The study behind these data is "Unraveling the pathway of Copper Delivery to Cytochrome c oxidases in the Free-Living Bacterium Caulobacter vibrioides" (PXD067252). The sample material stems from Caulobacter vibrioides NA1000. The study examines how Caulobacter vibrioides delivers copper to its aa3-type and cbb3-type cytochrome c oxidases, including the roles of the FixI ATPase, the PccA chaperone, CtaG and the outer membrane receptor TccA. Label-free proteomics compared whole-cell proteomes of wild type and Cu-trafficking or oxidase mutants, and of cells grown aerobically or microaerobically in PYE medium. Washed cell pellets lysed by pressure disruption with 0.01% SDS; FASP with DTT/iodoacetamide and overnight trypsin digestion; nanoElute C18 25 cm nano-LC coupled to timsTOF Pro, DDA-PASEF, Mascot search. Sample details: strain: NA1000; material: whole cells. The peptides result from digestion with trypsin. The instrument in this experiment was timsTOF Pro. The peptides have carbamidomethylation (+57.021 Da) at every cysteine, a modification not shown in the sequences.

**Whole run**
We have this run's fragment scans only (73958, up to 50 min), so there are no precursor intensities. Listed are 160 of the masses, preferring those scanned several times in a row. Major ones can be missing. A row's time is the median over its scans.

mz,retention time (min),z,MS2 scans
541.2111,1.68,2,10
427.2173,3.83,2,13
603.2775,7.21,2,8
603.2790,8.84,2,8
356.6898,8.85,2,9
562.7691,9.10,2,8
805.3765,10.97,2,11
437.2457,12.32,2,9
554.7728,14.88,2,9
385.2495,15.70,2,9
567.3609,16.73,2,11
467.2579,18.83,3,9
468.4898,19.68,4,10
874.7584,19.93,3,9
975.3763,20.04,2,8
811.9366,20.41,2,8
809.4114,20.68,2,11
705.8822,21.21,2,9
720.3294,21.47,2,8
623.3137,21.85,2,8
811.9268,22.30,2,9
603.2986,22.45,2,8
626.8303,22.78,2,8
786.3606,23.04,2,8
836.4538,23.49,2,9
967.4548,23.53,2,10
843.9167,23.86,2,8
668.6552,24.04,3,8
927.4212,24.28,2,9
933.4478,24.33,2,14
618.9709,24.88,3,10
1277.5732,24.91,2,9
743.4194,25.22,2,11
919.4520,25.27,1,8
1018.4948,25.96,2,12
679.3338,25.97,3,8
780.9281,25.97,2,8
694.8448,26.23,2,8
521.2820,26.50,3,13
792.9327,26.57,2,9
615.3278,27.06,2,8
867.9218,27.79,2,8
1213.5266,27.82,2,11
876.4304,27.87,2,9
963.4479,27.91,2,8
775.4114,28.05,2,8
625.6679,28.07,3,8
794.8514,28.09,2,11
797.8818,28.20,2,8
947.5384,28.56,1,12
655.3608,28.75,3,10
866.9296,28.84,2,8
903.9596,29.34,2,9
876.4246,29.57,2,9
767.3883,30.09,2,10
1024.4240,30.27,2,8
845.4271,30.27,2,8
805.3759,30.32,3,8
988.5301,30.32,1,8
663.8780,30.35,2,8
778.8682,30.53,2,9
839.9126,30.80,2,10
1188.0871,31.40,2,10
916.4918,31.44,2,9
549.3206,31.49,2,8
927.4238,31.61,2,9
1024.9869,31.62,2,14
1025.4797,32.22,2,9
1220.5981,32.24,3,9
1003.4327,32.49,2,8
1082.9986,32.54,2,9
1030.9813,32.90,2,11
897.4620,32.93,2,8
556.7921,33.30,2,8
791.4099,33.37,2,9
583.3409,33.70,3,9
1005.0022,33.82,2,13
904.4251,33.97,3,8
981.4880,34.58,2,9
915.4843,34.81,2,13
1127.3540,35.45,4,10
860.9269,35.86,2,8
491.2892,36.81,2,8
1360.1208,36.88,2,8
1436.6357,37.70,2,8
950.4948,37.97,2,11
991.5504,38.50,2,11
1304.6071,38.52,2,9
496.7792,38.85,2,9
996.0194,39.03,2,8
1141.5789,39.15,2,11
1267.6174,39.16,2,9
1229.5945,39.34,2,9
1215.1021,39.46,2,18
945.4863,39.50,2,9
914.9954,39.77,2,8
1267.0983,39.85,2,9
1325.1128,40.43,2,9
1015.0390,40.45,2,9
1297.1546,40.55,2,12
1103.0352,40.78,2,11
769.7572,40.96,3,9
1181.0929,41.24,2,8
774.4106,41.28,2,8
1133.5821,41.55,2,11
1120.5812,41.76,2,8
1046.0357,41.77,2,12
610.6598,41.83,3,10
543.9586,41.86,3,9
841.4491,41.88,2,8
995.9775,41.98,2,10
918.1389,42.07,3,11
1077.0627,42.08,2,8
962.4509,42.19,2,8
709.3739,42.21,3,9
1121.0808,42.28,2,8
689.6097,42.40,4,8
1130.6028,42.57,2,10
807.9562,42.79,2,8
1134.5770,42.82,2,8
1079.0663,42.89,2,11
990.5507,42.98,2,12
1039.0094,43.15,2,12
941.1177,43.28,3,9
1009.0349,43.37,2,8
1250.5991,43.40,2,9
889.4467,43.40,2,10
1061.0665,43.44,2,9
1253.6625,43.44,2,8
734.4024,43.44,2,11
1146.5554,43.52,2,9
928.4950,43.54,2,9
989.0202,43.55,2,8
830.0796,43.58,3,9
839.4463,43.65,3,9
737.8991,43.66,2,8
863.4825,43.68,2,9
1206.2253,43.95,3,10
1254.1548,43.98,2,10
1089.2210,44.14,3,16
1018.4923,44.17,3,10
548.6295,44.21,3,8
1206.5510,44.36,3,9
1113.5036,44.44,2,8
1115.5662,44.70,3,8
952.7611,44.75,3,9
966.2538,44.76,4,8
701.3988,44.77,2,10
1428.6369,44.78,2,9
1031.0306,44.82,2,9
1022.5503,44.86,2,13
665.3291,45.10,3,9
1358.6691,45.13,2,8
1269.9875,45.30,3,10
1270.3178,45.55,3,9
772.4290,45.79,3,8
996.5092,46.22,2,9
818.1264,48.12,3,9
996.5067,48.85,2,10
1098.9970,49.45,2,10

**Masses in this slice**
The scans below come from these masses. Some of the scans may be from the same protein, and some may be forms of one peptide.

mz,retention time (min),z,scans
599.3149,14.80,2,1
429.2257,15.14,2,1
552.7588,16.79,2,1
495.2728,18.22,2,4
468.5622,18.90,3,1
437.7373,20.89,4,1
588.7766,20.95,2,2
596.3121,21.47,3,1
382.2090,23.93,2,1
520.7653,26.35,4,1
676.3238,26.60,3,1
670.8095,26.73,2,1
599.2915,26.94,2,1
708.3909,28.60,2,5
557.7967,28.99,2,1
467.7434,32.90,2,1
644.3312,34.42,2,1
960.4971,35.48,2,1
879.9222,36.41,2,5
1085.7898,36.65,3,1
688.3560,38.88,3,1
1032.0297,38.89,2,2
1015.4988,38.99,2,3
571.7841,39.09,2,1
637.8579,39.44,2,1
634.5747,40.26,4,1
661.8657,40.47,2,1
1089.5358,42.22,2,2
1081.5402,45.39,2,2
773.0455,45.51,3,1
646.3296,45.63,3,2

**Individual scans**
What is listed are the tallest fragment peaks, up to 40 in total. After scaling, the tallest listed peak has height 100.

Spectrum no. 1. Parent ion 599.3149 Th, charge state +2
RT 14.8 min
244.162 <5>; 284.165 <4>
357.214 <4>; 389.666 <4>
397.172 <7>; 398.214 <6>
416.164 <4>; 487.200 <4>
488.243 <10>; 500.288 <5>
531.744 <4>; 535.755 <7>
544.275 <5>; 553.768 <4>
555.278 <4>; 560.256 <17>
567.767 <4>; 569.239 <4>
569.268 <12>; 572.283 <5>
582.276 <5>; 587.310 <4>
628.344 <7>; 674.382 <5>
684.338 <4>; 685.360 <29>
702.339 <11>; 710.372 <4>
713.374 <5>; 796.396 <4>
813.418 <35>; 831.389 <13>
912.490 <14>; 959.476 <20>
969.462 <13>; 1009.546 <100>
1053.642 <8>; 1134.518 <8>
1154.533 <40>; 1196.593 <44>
Peptide matches:
* TSPVQGQGAAGPK | almost certain, 99%
Fragment ions: y2 at 244.162, y3-NH3 at 284.165, y6 at 500.288, y7 at 628.344, y8 at 685.360, y9-NH3 at 796.396, y9 at 813.418, y10 at 912.490, y11 at 1009.546

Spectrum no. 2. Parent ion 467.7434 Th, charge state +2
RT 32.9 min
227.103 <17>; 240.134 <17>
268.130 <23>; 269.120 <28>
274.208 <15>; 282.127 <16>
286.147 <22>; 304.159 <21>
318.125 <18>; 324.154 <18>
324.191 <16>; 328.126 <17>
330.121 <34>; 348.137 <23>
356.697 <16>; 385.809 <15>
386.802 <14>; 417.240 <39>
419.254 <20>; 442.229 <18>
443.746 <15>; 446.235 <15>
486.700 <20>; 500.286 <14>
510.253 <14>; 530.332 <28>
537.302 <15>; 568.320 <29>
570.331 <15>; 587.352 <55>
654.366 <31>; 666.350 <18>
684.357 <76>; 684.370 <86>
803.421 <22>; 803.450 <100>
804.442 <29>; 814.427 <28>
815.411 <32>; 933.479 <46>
Peptide matches: none found

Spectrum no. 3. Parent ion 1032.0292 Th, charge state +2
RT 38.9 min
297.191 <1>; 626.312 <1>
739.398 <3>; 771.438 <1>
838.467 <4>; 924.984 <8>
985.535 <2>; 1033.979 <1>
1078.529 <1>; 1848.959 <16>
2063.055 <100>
Peptide matches:
* VDPAKDLVFTWNGTTSGVR | highly likely, 90%
Fragment ions: internal PAK at 297.191, b6 at 626.312, b7 at 739.398, b8 at 838.467, y17++ at 924.984, b9 at 985.535, y10 at 1078.529, y17 at 1848.959, precursor at 2063.055

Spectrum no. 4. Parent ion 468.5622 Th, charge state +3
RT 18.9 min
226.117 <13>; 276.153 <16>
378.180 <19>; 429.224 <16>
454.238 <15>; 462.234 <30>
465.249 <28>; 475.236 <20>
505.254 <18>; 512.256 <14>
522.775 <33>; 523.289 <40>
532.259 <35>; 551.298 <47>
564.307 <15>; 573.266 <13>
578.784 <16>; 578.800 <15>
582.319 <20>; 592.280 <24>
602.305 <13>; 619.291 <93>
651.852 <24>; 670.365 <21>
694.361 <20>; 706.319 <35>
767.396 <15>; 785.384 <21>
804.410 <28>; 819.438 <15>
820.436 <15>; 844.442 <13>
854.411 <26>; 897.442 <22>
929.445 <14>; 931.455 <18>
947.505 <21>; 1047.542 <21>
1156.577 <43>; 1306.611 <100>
Peptide matches:
* PARPEFSSGPCAK | almost certain, 99%
Fragment ions: b5++ at 276.153, y3 at 378.180, y4 at 475.236, y5 at 532.259, b5 at 551.298, y6 at 619.291, y7 at 706.319, b7-H2O at 767.396, b7 at 785.384, b8-H2O at 854.411, b9 at 929.445, y12 at 1306.611

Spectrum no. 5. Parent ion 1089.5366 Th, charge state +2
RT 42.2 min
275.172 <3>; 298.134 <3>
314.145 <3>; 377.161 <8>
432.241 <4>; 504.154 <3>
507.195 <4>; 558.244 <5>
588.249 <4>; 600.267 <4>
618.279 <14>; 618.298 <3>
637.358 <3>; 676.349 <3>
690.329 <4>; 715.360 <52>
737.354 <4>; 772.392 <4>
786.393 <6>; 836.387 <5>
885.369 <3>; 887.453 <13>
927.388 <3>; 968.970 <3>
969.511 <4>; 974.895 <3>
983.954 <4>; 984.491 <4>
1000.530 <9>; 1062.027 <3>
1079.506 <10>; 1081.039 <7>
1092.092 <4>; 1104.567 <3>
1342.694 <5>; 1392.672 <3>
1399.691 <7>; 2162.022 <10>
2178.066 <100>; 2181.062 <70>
Peptide matches:
* LM(ox)DLEFANEVLTAPGEAVDK | highly likely, 90%
Fragment ions: y4 at 432.241, b5-H2O at 600.267, b5 at 618.279, y6 at 618.298, y7 at 715.360, y15-NH3++ at 772.392, y8 at 786.393, b7 at 836.387, y9 at 887.453, y10 at 1000.530, precursor-NH3++ at 1081.039, y13 at 1342.694, b12 at 1392.672, precursor at 2178.066

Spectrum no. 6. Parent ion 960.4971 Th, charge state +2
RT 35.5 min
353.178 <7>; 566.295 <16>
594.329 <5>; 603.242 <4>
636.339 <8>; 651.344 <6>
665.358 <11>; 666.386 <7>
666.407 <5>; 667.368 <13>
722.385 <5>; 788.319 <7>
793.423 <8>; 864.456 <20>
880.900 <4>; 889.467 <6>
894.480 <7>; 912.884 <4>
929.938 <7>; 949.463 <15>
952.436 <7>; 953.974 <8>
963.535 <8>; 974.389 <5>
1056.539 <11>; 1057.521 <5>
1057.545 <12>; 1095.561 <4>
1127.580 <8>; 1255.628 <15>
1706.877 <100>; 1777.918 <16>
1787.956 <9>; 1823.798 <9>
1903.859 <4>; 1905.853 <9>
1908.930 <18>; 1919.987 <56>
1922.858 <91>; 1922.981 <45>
Peptide matches:
* AAAPPSAVGAAPPMVAEGDLK | highly likely, 90%
Fragment ions: b7 at 566.295, b8 at 665.358, b9 at 722.385, b10 at 793.423, b11 at 864.456, y19++ at 889.467, y10 at 1056.539, y10 isotope at 1057.545, y11 at 1127.580, y13 at 1255.628, y18 at 1706.877, y19 at 1777.918, precursor at 1919.987

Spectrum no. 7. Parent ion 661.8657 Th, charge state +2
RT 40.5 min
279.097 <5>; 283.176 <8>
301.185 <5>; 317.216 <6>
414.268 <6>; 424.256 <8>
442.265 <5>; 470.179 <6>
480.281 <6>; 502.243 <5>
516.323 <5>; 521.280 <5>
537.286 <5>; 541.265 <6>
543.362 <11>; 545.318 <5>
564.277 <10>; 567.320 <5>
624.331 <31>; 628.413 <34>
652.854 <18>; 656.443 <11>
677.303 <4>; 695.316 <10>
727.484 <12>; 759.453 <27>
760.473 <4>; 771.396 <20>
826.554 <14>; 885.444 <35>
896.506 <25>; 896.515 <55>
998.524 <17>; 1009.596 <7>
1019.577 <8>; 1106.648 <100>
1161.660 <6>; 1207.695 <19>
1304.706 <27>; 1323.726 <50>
Peptide matches:
* DTPIHMLNLIR | almost certain, 99%
Fragment ions: y9-NH3++ at 545.318, b5 at 564.277, y5 at 628.413, precursor-H2O++ at 652.854, b6-H2O at 677.303, b6 at 695.316, y6 at 759.453, y7 at 896.515, y8 at 1009.596, y9 at 1106.648, y10 at 1207.695

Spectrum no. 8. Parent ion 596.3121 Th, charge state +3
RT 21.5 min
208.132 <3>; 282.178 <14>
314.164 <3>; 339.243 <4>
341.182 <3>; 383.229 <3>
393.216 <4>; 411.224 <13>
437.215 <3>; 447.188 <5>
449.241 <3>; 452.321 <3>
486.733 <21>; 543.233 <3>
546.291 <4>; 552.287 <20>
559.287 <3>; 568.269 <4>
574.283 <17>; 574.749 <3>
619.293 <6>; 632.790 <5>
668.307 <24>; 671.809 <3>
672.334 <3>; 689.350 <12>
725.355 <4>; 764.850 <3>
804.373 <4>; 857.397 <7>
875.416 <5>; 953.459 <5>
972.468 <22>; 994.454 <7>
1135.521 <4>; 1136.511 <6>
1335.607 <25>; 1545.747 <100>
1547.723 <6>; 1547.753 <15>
Peptide matches:
* LKPLAEYPADHPNHGK | almost certain, 99%
Fragment ions: b3 at 339.243, internal PLAE at 411.224, internal YPAD at 447.188, b4 at 452.321, y9++ at 486.733, y5 at 552.287, y10++ at 568.269, internal PLAEY at 574.283, y11++ at 632.790, y12++ at 668.307, y6-NH3 at 672.334, y6 at 689.350, y14-NH3++ at 764.850, y7 at 804.373, y8-H2O at 857.397, y8 at 875.416, y9 at 972.468, y10 at 1135.521, y12 at 1335.607, y14 at 1545.747

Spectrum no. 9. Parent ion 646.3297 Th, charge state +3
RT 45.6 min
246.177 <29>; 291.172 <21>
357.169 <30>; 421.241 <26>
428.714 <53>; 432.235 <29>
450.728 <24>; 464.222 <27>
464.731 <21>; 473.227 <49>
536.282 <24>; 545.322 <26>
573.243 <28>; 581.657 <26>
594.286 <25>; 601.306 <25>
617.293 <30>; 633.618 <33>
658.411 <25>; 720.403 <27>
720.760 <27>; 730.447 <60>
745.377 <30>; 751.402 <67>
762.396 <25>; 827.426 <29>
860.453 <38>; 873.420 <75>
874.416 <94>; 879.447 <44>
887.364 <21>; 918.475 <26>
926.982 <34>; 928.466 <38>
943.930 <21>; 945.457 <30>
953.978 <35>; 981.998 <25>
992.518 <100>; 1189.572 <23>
Peptide matches:
* AFDRPWTALEFDDLLK | highly likely, 90%
Fragment ions: b7-H2O++ at 428.714, b8-H2O++ at 464.222, b8++ at 473.227, b10++ at 594.286, b7 at 874.416, y7 at 879.447, b8 at 945.457, y8 at 992.518

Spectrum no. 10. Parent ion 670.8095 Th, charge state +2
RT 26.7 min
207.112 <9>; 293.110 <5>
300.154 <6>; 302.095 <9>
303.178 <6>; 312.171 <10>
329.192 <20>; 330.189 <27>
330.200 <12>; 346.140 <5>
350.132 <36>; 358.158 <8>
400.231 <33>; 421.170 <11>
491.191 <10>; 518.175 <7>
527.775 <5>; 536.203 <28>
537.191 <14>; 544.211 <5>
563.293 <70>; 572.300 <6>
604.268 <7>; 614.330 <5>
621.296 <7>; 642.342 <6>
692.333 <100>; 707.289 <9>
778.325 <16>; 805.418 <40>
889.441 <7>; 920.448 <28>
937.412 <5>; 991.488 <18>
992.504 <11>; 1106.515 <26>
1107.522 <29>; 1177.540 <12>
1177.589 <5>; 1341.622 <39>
Peptide matches:
* YADADIEYAPGR | almost certain, 99%
Fragment ions: a2 at 207.112, internal EY at 293.110, internal ADI at 300.154, internal DAD at 302.095, y3-NH3 at 312.171, y3 at 329.192, b3 at 350.132, internal DIE at 358.158, y4 at 400.231, b4 at 421.170, b5 at 536.203, y5 at 563.293, y6 at 692.333, b7 at 778.325, y7 at 805.418, y8 at 920.448, y9 at 991.488, y10 at 1106.515, y10 isotope at 1107.522, y11 at 1177.540

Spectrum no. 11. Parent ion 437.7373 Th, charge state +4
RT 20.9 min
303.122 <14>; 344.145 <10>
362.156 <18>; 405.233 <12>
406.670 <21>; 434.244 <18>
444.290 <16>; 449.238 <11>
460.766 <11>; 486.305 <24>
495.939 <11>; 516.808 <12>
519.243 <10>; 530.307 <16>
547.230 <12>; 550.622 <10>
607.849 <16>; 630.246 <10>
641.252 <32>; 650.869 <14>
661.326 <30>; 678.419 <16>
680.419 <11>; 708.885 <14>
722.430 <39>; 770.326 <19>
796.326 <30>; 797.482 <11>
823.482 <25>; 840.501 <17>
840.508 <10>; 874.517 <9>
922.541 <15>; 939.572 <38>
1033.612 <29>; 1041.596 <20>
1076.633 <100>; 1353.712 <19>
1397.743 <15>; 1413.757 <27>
Peptide matches:
* VYANSHHVTPRPTLR | almost certain, 99%
Fragment ions: internal SHH-H2O at 344.145, internal SHH at 362.156, y10+++ at 405.233, y11+++ at 434.244, y4 at 486.305, y13+++ at 495.939, y9-NH3++ at 530.307, y11++ at 650.869, y6-NH3 at 722.430, y7-NH3 at 823.482, y7 at 840.508, y8-NH3 at 922.541, y8 at 939.572, y9 at 1076.633, y12-NH3 at 1397.743

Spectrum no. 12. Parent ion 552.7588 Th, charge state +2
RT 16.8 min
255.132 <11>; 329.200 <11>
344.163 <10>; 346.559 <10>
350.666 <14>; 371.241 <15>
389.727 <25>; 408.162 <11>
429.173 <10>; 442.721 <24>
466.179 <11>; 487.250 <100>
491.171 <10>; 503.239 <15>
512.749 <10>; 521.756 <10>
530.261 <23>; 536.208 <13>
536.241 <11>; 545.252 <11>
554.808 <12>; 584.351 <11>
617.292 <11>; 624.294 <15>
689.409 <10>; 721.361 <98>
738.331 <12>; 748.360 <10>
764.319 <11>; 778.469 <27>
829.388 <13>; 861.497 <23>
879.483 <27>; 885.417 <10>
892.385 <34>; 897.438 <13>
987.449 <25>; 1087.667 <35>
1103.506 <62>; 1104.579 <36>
Peptide matches:
* GYYPHPDGAK | highly likely, 90%
Fragment ions: y8++ at 442.721, y5 at 487.250, y7 at 721.361

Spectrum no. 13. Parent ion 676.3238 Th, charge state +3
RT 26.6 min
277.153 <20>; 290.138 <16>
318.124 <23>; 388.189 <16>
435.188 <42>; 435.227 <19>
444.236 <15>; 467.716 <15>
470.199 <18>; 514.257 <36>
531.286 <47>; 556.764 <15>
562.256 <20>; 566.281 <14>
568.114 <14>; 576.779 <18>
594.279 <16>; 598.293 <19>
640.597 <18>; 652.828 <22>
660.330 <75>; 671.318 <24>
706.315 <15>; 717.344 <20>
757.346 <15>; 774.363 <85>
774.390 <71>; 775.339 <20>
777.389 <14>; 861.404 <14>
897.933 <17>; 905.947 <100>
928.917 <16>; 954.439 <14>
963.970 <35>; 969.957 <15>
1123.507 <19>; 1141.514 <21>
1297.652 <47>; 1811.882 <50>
Peptide matches:
* TDTYIEKDSSINEQIDR | almost certain, 99%
Fragment ions: internal YI at 277.153, a3 at 290.138, b3 at 318.124, y7-H2O++ at 435.227, y7++ at 444.236, y4-NH3 at 514.257, y4 at 531.286, a5 at 566.281, b5 at 594.279, y11++ at 652.828, y5 at 660.330, y12++ at 717.344, y6-NH3 at 757.346, y6 at 774.363, y15++ at 905.947, y16-H2O++ at 954.439

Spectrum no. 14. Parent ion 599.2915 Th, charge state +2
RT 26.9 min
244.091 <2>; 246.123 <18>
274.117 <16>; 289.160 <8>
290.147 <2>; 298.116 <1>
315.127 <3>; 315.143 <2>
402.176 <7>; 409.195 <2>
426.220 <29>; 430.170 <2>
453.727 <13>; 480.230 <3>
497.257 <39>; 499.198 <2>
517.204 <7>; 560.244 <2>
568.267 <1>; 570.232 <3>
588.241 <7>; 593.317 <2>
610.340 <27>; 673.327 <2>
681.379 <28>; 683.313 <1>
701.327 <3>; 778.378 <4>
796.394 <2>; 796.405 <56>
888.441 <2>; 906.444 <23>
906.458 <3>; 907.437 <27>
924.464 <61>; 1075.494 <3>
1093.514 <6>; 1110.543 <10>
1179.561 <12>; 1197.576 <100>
Peptide matches:
* SWQDALAHGGR | almost certain, 99%
Fragment ions: internal QD at 244.091, a2 at 246.123, b2 at 274.117, y3 at 289.160, internal QDA at 315.127, internal WQ at 315.143, b3 at 402.176, y4-NH3 at 409.195, y4 at 426.220, internal WQD at 430.170, y9-H2O++ at 453.727, y5-NH3 at 480.230, y5 at 497.257, b4-H2O at 499.198, b4 at 517.204, a5 at 560.244, b5-H2O at 570.232, b5 at 588.241, y6-NH3 at 593.317, y6 at 610.340, a6 at 673.327, y7 at 681.379, b6-H2O at 683.313, b6 at 701.327, y8 at 796.405, y9-H2O at 906.458, y9-NH3 at 907.437, y9 at 924.464, y10-NH3 at 1093.514, y10 at 1110.543, precursor at 1197.576

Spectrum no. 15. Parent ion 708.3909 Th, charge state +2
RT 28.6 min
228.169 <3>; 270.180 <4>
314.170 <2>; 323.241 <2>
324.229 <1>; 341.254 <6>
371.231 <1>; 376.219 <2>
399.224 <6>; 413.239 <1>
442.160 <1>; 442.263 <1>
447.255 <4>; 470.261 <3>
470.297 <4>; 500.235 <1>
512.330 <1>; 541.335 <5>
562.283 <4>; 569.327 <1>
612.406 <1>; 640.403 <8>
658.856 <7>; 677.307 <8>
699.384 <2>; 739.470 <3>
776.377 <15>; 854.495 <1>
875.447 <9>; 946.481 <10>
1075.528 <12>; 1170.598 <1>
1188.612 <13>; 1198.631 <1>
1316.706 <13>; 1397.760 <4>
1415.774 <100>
Peptide matches:
* VKLEAVVDDASAAK | almost certain, 99%
Fragment ions: b2 at 228.169, internal AVV at 270.180, internal LEA at 314.170, b3-H2O at 323.241, b3-NH3 at 324.229, b3 at 341.254, internal KLE at 371.231, y4 at 376.219, internal EAVV at 399.224, internal LEAV at 413.239, internal KLEA at 442.263, y5 at 447.255, b4 at 470.297, b5 at 541.335, y6 at 562.283, a6 at 612.406, b6 at 640.403, y13++ at 658.856, y7 at 677.307, precursor-H2O++ at 699.384, b7 at 739.470, y8 at 776.377, b8 at 854.495, y9 at 875.447, y10 at 946.481, y11 at 1075.528, y12-H2O at 1170.598, y12 at 1188.612, b12 at 1198.631, y13 at 1316.706, precursor at 1415.774

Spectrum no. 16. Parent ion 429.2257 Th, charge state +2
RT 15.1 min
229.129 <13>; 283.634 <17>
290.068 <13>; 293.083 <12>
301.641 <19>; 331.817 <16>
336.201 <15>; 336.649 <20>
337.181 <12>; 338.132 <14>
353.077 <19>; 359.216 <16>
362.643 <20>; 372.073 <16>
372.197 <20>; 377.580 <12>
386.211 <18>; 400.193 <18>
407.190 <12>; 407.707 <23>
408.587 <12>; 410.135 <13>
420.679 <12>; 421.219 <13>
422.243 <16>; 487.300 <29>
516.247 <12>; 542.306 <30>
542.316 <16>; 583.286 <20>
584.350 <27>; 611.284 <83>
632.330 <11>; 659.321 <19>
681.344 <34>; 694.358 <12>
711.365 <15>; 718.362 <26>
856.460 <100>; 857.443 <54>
Peptide matches: none found

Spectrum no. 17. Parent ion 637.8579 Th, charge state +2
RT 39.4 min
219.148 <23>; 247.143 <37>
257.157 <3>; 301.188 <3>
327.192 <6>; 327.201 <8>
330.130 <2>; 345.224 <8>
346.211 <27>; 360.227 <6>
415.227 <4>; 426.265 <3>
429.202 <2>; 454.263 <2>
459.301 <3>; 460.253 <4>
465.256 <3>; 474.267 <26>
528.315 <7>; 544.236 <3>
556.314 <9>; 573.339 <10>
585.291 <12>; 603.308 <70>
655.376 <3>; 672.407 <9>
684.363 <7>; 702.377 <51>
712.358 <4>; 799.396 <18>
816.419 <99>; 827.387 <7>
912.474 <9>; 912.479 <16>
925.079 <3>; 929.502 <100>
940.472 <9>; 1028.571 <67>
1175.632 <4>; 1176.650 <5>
Peptide matches:
* VFVLNVEEAVR | almost certain, 99%
Fragment ions: a2 at 219.148, b2 at 247.143, internal VLN at 327.201, internal EEA at 330.130, y3 at 345.224, b3 at 346.211, internal FVL at 360.227, b4 at 459.301, y8++ at 465.256, y4 at 474.267, b5-NH3 at 556.314, b5 at 573.339, y5 at 603.308, b6-NH3 at 655.376, b6 at 672.407, y6-H2O at 684.363, y6 at 702.377, y7-NH3 at 799.396, y7 at 816.419, b8-H2O at 912.479, y8 at 929.502, y9 at 1028.571, y10 at 1175.632

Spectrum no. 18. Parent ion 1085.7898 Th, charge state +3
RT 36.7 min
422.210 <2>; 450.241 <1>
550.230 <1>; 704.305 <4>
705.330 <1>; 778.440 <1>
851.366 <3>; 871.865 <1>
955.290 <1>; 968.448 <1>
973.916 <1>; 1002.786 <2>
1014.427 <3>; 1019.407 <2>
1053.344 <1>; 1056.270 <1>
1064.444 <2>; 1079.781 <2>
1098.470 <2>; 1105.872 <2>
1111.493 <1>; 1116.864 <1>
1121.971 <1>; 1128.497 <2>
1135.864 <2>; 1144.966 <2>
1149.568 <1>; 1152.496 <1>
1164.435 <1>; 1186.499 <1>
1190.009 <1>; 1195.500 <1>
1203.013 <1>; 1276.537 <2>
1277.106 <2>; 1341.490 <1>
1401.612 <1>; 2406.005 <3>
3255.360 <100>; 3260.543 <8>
Peptide matches:
* SLGYGDGYAYDHDVEGGVSGQNYFPDGMER | about even, 60%
* another sequence or form | about even, 40%
Fragment ions: y6 at 704.305, y7 at 851.366, y16++ at 871.865, y8 at 1014.427, b21++ at 1064.444, precursor-H2O+++ at 1079.781, y9 at 1128.497, y21++ at 1186.499, b23++ at 1203.013, b24++ at 1276.537, precursor at 3255.360

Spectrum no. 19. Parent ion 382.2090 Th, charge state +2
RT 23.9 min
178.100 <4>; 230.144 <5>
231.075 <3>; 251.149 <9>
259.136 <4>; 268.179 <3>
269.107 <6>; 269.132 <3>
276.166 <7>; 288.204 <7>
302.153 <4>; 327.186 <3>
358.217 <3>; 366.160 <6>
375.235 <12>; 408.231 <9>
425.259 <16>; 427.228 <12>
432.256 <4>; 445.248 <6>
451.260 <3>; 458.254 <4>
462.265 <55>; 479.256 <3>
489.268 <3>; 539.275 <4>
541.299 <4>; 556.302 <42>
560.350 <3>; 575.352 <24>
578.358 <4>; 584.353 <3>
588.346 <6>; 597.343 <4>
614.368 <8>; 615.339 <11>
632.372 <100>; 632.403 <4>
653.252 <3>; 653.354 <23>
Peptide matches:
* MGLSVTR | almost certain, 99%
Fragment ions: y2 at 276.166, b3 at 302.153, y3 at 375.235, y4 at 462.265, y5 at 575.352, y6-H2O at 614.368, y6-NH3 at 615.339, y6 at 632.372

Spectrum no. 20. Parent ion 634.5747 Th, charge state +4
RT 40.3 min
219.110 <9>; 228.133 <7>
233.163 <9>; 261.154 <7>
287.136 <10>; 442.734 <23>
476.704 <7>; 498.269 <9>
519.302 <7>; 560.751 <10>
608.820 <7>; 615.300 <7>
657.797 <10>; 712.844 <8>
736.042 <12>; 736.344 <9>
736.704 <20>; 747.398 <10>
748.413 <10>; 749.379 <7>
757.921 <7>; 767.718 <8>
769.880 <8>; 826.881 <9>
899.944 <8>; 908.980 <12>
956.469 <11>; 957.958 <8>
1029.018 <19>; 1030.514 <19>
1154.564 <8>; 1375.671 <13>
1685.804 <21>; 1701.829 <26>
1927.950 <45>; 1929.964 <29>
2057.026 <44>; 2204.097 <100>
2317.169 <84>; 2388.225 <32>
Peptide matches:
* FALFQNIYRPGESQHLDMIAGK | highly likely, 90%
Fragment ions: b2 at 219.110, internal NI at 228.133, y8++ at 442.734, y5 at 519.302, y7 at 747.398, y14++ at 769.880, y17-NH3++ at 956.469, y18++ at 1029.018, y15 at 1701.829, y18 at 2057.026, y19 at 2204.097, y20 at 2317.169, y21 at 2388.225

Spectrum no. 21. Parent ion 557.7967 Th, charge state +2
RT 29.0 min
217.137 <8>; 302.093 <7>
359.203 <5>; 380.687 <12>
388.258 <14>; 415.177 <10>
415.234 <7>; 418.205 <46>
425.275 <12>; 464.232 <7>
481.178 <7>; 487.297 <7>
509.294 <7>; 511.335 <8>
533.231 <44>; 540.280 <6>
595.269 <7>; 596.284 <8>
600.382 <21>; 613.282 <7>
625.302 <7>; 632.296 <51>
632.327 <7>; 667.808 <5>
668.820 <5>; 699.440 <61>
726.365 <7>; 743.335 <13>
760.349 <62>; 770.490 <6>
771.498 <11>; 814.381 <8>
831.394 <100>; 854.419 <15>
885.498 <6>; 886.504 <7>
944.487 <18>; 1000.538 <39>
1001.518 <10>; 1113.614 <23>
Peptide matches:
* GLLAQVDQDR | almost certain, 99%
Fragment ions: y6++ at 380.687, y3 at 418.205, y8-NH3++ at 464.232, y4 at 533.231, y5 at 632.296, y6-NH3 at 743.335, y6 at 760.349, y7-NH3 at 814.381, y7 at 831.394, y8 at 944.487
Likely co-fragmented peptide: MIVAVIKPSR, charge 2, m/z 557.34; its peaks: y3 at 359.203, y4 at 487.297, y5 at 600.382, y7 at 770.490

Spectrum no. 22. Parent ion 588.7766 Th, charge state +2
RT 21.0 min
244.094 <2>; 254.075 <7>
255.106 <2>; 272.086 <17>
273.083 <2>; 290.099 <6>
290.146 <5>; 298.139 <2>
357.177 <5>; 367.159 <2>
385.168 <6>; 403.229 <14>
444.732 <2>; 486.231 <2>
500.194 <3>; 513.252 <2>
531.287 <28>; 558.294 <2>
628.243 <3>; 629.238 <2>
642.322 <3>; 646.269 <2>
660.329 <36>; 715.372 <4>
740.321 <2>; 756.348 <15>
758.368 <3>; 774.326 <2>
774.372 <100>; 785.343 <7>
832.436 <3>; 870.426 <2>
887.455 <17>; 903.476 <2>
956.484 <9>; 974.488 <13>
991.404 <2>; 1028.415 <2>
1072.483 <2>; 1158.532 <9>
Compared with scan 13, this peptide measures about 850.41 Da lighter. Shared peaks include that scan's y4, y5 and y6.
Peptide matches:
* DSSINEQIDR | almost certain, 99%
Fragment ions: internal NE at 244.094, b3-H2O at 272.086, b3 at 290.099, y2 at 290.146, internal INE at 357.177, b4-H2O at 385.168, y3 at 403.229, b5-NH3 at 500.194, y4 at 531.287, b6-NH3 at 629.238, y5-H2O at 642.322, b6 at 646.269, y5 at 660.329, b7 at 774.326, y6 at 774.372, y7-NH3 at 870.426, y7 at 887.455, y8-H2O at 956.484, y8 at 974.488

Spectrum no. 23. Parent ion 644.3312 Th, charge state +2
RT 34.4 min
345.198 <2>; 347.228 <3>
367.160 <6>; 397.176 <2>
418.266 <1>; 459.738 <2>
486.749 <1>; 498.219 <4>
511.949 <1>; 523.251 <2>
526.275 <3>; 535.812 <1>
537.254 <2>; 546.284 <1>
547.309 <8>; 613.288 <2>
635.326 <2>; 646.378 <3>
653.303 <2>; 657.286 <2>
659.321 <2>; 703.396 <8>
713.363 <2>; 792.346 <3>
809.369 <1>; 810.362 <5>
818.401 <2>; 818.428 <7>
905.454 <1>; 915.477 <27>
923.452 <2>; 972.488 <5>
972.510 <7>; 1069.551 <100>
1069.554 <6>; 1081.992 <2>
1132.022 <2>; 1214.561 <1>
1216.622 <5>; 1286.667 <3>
Peptide matches:
* AFPGPDGVEASLK | almost certain, 99%
Fragment ions: y3 at 347.228, internal PGPD at 367.160, y4 at 418.266, y10++ at 486.749, internal PDGVE at 498.219, internal PGPDGV at 523.251, y11-H2O++ at 526.275, y5 at 547.309, precursor-H2O++ at 635.326, y6 at 646.378, y7 at 703.396, y8 at 818.428, y9 at 915.477, y10 at 972.510, y11 at 1069.551, y12 at 1216.622

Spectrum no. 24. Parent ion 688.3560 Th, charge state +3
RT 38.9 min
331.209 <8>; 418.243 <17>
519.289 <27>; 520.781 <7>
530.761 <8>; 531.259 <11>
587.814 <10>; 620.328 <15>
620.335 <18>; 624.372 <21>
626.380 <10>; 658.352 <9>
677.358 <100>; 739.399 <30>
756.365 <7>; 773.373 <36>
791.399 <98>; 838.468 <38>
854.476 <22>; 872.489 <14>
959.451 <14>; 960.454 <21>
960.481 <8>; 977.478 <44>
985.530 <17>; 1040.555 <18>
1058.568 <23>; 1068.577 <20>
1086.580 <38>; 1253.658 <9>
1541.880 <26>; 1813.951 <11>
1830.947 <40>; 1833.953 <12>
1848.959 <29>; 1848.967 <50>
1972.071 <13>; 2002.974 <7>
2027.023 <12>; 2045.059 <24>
Same neutral mass as scan 3, at another charge and at about the same time. The peaks in common include that scan's b7, b8, b9 and y17.
Peptide matches:
* VDPAKDLVFTWNGTTSGVR | almost certain, 98%
Fragment ions: y3 at 331.209, y4 at 418.243, y5 at 519.289, y10-H2O++ at 530.761, y10-NH3++ at 531.259, y6 at 620.335, internal PAKDLV at 624.372, y7 at 677.358, b7 at 739.399, y8 at 791.399, b8 at 838.468, y9-NH3 at 960.454, y9 at 977.478, b9 at 985.530, b10-H2O at 1068.577, b10 at 1086.580, y17-H2O at 1830.947, y17 at 1848.959

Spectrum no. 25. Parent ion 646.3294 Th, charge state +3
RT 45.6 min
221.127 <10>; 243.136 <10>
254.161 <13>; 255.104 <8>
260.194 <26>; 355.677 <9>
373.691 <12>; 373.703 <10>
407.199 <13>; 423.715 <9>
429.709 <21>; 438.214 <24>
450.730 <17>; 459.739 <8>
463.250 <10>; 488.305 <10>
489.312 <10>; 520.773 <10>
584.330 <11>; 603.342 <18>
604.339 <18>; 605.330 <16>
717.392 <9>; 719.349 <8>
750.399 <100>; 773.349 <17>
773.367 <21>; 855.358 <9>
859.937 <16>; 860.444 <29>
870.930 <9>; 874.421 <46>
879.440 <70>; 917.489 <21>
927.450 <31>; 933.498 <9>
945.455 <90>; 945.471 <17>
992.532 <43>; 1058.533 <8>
The same precursor as scan 9 and at about the same time. Shared peaks include scan 9's b7, b8, y7 and y8.
Peptide matches:
* AFDRPWTALEFDDLLK | almost certain, 99%
Fragment ions: internal RP at 254.161, y2 at 260.194, y4 at 488.305, b9-H2O++ at 520.773, y6 at 750.399, b6 at 773.367, y14++ at 859.937, y14++ isotope at 860.444, b7 at 874.421, y7 at 879.440, b8-H2O at 927.450, b8 at 945.455, y8 at 992.532, b9 at 1058.533

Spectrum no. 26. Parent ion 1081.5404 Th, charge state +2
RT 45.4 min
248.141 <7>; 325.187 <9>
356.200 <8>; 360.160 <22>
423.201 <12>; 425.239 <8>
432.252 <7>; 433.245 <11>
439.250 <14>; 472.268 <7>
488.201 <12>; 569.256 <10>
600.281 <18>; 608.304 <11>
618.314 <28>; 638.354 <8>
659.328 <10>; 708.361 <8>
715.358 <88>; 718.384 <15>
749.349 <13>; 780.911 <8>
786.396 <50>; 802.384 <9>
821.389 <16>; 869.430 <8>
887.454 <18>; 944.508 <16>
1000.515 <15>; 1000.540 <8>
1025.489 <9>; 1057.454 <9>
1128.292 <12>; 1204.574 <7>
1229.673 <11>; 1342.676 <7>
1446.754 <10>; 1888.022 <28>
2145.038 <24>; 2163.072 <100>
Compared with scan 5, this peptide measures about 15.99 Da lighter. The peaks in common include scan 5's y7, y8, y9, y10 and y13.
Peptide matches:
* LMDLEFANEVLTAPGEAVDK | almost certain, 99%
Fragment ions: b3 at 360.160, y4 at 432.252, internal PGEAVD at 569.256, y6 at 618.314, y7 at 715.358, b6 at 749.349, y15++ at 780.911, y8 at 786.396, b7-H2O at 802.384, y9-H2O at 869.430, y9 at 887.454, y10 at 1000.540, y13 at 1342.676

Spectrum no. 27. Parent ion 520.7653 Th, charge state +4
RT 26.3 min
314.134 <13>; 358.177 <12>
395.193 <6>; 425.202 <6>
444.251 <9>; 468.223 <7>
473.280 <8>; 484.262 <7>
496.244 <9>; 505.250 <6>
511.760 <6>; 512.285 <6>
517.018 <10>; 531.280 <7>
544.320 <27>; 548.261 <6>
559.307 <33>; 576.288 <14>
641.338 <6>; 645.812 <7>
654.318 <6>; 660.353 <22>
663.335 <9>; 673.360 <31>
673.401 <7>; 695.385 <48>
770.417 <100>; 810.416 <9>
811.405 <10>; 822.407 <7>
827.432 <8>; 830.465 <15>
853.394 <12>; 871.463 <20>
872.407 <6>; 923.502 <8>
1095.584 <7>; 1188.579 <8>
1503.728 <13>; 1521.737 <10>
Peptide matches:
* EKQHAYNLEHGITPESVK | highly likely, 90%
Fragment ions: internal PES at 314.134, y9++ at 484.262, b4-H2O at 505.250, b9-H2O++ at 548.261, y5 at 559.307, b5-H2O at 576.288, y6 at 660.353, y8 at 830.465, b7-H2O at 853.394, b13-H2O at 1503.728, b13 at 1521.737

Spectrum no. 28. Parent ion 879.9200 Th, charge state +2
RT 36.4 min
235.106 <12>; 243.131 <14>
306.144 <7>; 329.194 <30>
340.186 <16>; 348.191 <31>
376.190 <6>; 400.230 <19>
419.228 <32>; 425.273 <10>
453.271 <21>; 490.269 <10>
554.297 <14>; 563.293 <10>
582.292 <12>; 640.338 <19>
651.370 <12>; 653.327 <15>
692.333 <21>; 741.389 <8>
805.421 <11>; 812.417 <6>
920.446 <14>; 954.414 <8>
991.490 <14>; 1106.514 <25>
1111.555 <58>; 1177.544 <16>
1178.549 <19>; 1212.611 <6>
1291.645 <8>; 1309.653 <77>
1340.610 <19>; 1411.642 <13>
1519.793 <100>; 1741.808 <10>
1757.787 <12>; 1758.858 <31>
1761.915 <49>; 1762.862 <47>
Compared with scan 10, this peptide measures about 418.22 Da heavier. The peaks in common include scan 10's y4, y5, y6, y7, y8, y9, y10 and y11. Moved by the same mass: scan 10's b5 to 954.414 (b9 here).
Peptide matches:
* AYLAYADADIEYAPGR | almost certain, 99%
Fragment ions: b2 at 235.106, internal AYA at 306.144, y3 at 329.194, b3 at 348.191, y4 at 400.230, b4 at 419.228, a5 at 554.297, y5 at 563.293, b5 at 582.292, b6 at 653.327, y6 at 692.333, y7 at 805.421, y8 at 920.446, b9 at 954.414, y9 at 991.490, y10 at 1106.514, y11 at 1177.544, b11-H2O at 1178.549, y12 at 1340.610, y13 at 1411.642

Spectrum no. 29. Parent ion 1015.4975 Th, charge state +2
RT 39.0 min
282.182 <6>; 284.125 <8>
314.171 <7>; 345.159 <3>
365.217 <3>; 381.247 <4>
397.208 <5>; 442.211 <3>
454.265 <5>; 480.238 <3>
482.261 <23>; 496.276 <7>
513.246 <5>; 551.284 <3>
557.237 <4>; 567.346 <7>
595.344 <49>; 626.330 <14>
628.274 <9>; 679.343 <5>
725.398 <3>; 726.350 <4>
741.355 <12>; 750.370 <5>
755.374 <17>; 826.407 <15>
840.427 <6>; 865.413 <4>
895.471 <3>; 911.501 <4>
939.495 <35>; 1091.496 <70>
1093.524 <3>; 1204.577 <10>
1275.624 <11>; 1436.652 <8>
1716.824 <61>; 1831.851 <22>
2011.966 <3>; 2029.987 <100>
Peptide matches:
* VVDPAICALPEDAQADFAK | almost certain, 99%
Fragment ions: internal PAI at 282.182, internal DPA at 284.125, b3 at 314.171, internal AIC at 345.159, y3 at 365.217, internal DPAI at 397.208, internal PAIC at 442.211, a5 at 454.265, y4 at 480.238, b5 at 482.261, internal PAICA at 513.246, y5 at 551.284, a6 at 567.346, b6 at 595.344, internal PAICAL at 626.330, y6 at 679.343, y7 at 750.370, b7 at 755.374, b8 at 826.407, y8 at 865.413, a9 at 911.501, b9 at 939.495, y10 at 1091.496, y11 at 1204.577, y12 at 1275.624, y16 at 1716.824, y17 at 1831.851, precursor at 2029.987

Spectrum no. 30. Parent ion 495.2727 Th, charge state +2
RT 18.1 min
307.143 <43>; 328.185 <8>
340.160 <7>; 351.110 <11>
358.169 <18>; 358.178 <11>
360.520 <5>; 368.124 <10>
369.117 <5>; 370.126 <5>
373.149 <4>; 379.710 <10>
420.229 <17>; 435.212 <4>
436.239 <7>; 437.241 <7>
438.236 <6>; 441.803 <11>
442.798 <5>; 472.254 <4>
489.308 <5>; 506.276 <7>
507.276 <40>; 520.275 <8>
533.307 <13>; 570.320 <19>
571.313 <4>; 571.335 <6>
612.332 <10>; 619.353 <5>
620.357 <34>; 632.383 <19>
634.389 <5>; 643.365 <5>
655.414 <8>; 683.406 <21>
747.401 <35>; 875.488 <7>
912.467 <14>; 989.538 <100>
Peptide matches:
* GGKDVLICK | highly likely, 90%
Fragment ions: y2 at 307.143, internal DVL at 328.185, b4-H2O at 340.160, b4 at 358.169, y3 at 420.229, y4 at 533.307, b6 at 570.320, y5 at 632.383, b7 at 683.406, y6 at 747.401, y7 at 875.488, precursor at 989.538

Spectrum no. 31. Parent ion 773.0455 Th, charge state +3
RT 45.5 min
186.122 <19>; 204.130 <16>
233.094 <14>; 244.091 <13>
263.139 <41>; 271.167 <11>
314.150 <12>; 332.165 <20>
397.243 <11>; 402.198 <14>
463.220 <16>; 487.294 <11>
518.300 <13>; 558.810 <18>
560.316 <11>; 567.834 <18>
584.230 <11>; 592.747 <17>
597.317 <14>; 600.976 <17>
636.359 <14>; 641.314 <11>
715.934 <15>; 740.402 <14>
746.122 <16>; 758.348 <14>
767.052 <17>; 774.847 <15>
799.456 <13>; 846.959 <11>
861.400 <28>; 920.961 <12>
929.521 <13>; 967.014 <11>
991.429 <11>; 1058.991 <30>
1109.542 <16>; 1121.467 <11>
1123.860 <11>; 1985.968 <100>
Peptide matches:
* VTMFGDEVEALSEFDTLTGKK | about even, 60%
* another sequence or form | about even, 40%
Fragment ions: b3-H2O at 314.150, b3 at 332.165, precursor-H2O+++ at 767.052, y19++ at 1058.991, y20++ at 1109.542, y18 at 1985.968

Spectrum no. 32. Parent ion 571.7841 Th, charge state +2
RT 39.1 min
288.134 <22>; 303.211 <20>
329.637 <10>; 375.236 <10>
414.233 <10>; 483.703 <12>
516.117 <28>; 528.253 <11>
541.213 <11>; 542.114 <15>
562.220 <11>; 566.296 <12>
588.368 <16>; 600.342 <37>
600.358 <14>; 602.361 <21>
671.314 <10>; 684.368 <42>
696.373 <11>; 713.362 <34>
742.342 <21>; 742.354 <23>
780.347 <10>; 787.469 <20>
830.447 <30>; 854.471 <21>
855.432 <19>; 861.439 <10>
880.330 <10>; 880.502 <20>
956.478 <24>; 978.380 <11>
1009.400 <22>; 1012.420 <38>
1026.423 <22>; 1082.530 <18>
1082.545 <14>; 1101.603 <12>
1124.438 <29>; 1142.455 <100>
Peptide matches:
* WTLAEYGFR | highly likely, 90%
Fragment ions: b2 at 288.134, y5 at 671.314, y6 at 742.354, y7 at 855.432, y8 at 956.478
Likely co-fragmented peptide: KQEGGALIGAAAGALLGSK, charge 3, m/z 571.33; its peaks: y6 at 588.368, b7 at 684.368, y9 at 787.469, b9 at 854.471

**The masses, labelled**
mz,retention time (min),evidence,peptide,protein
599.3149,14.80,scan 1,TSPVQGQGAAGPK,ABC transporter ATP-binding protein (A0A0H3CAU5)
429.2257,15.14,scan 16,unassigned,-
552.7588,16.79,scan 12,GYYPHPDGAK,Ribosomal-protein-S18-alanine acetyltransferase (A0A0H3C3N4)
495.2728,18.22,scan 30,GGKDVLICK,Uncharacterized protein (A0A0H3C9A3)
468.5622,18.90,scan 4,PARPEFSSGPCAK,phosphoserine transaminase (A0A0H3CCZ2)
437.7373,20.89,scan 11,VYANSHHVTPRPTLR,uvrB
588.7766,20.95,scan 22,DSSINEQIDR,uvrB
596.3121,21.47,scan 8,LKPLAEYPADHPNHGK,DUF1330 domain-containing protein (A0A0H3CCJ9)
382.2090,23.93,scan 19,MGLSVTR,Protein-L-isoaspartate O-methyltransferase (A0A0H3C774)
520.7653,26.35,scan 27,EKQHAYNLEHGITPESVK,uvrB
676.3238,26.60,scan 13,TDTYIEKDSSINEQIDR,uvrB
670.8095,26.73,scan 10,YADADIEYAPGR,Protein-L-isoaspartate O-methyltransferase (A0A0H3C774)
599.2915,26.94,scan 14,SWQDALAHGGR,Protein-L-isoaspartate O-methyltransferase (A0A0H3C774)
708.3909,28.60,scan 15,VKLEAVVDDASAAK,glnK
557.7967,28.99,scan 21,GLLAQVDQDR,pulD
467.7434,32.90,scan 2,unassigned,-
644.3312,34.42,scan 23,AFPGPDGVEASLK,Uncharacterized protein (A0A0H3C9A3)
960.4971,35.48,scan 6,AAAPPSAVGAAPPMVAEGDLK,ABC transporter ATP-binding protein (A0A0H3CAU5)
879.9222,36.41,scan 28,AYLAYADADIEYAPGR,Protein-L-isoaspartate O-methyltransferase (A0A0H3C774)
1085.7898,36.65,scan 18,SLGYGDGYAYDHDVEGGVSGQNYFPDGMER (uncertain),"Replication-associated recombination protein A (A0A0H3C719), if the peptide is right"
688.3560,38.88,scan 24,VDPAKDLVFTWNGTTSGVR,phosphoserine transaminase (A0A0H3CCZ2)
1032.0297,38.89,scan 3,VDPAKDLVFTWNGTTSGVR,phosphoserine transaminase (A0A0H3CCZ2)
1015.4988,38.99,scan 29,VVDPAICALPEDAQADFAK,phosphoserine transaminase (A0A0H3CCZ2)
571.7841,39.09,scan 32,WTLAEYGFR,uvrB
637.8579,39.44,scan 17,VFVLNVEEAVR,glnK
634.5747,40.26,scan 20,FALFQNIYRPGESQHLDMIAGK,HAD family hydrolase (A0A0H3CA24)
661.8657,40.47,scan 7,DTPIHMLNLIR,DUF1330 domain-containing protein (A0A0H3CCJ9)
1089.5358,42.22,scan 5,LM(ox)DLEFANEVLTAPGEAVDK,uvrB
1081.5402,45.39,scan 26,LMDLEFANEVLTAPGEAVDK,uvrB
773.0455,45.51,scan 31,VTMFGDEVEALSEFDTLTGKK (uncertain),"uvrB, if the peptide is right"
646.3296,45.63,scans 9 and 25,AFDRPWTALEFDDLLK,Ribosomal-protein-S18-alanine acetyltransferase (A0A0H3C3N4)

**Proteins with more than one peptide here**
- Scans 1 and 6: 2 peptides of ABC transporter ATP-binding protein (CCNA_01985, A0A0H3CAU5). These scans cover residues 54-66 and 182-202 of its 589 residues.
- Scans 3, 4, 24 and 29: 3 peptides of phosphoserine transaminase (CCNA_03323, A0A0H3CCZ2). These scans cover residues 12-24, 135-153 and 319-337 of its 396 residues.
- Scans 5, 11, 13, 22, 26, 27 and 32: 6 peptides of UvrABC system protein B (uvrB, A0A0H3CCA9). These scans cover residues 147-163, 285-299, 401-409, 619-636 and 707-726 of its 749 residues. Scan 31 may belong here too.
- Scans 7 and 8: 2 peptides of DUF1330 domain-containing protein (CCNA_03572, A0A0H3CCJ9). These scans cover residues 20-46 of its 143 residues.
- Scans 9, 12 and 25: 2 peptides of Ribosomal-protein-S18-alanine acetyltransferase (CCNA_00056, A0A0H3C3N4). These scans cover residues 21-36 and 130-139 of its 150 residues.
- Scans 10, 14, 19 and 28: 4 peptides of Protein-L-isoaspartate O-methyltransferase (CCNA_01378, A0A0H3C774). These scans cover residues 45-60, 98-104 and 133-143 of its 190 residues.
- Scans 15 and 17: 2 peptides of Nitrogen regulatory protein P-II (glnK, A0A0H3C7U8). These scans cover residues 59-72 and 91-101 of its 112 residues.
- Scans 23 and 30: 2 peptides of Uncharacterized protein (CCNA_02219, A0A0H3C9A3). These scans cover residues 61-73 and 252-260 of its 262 residues.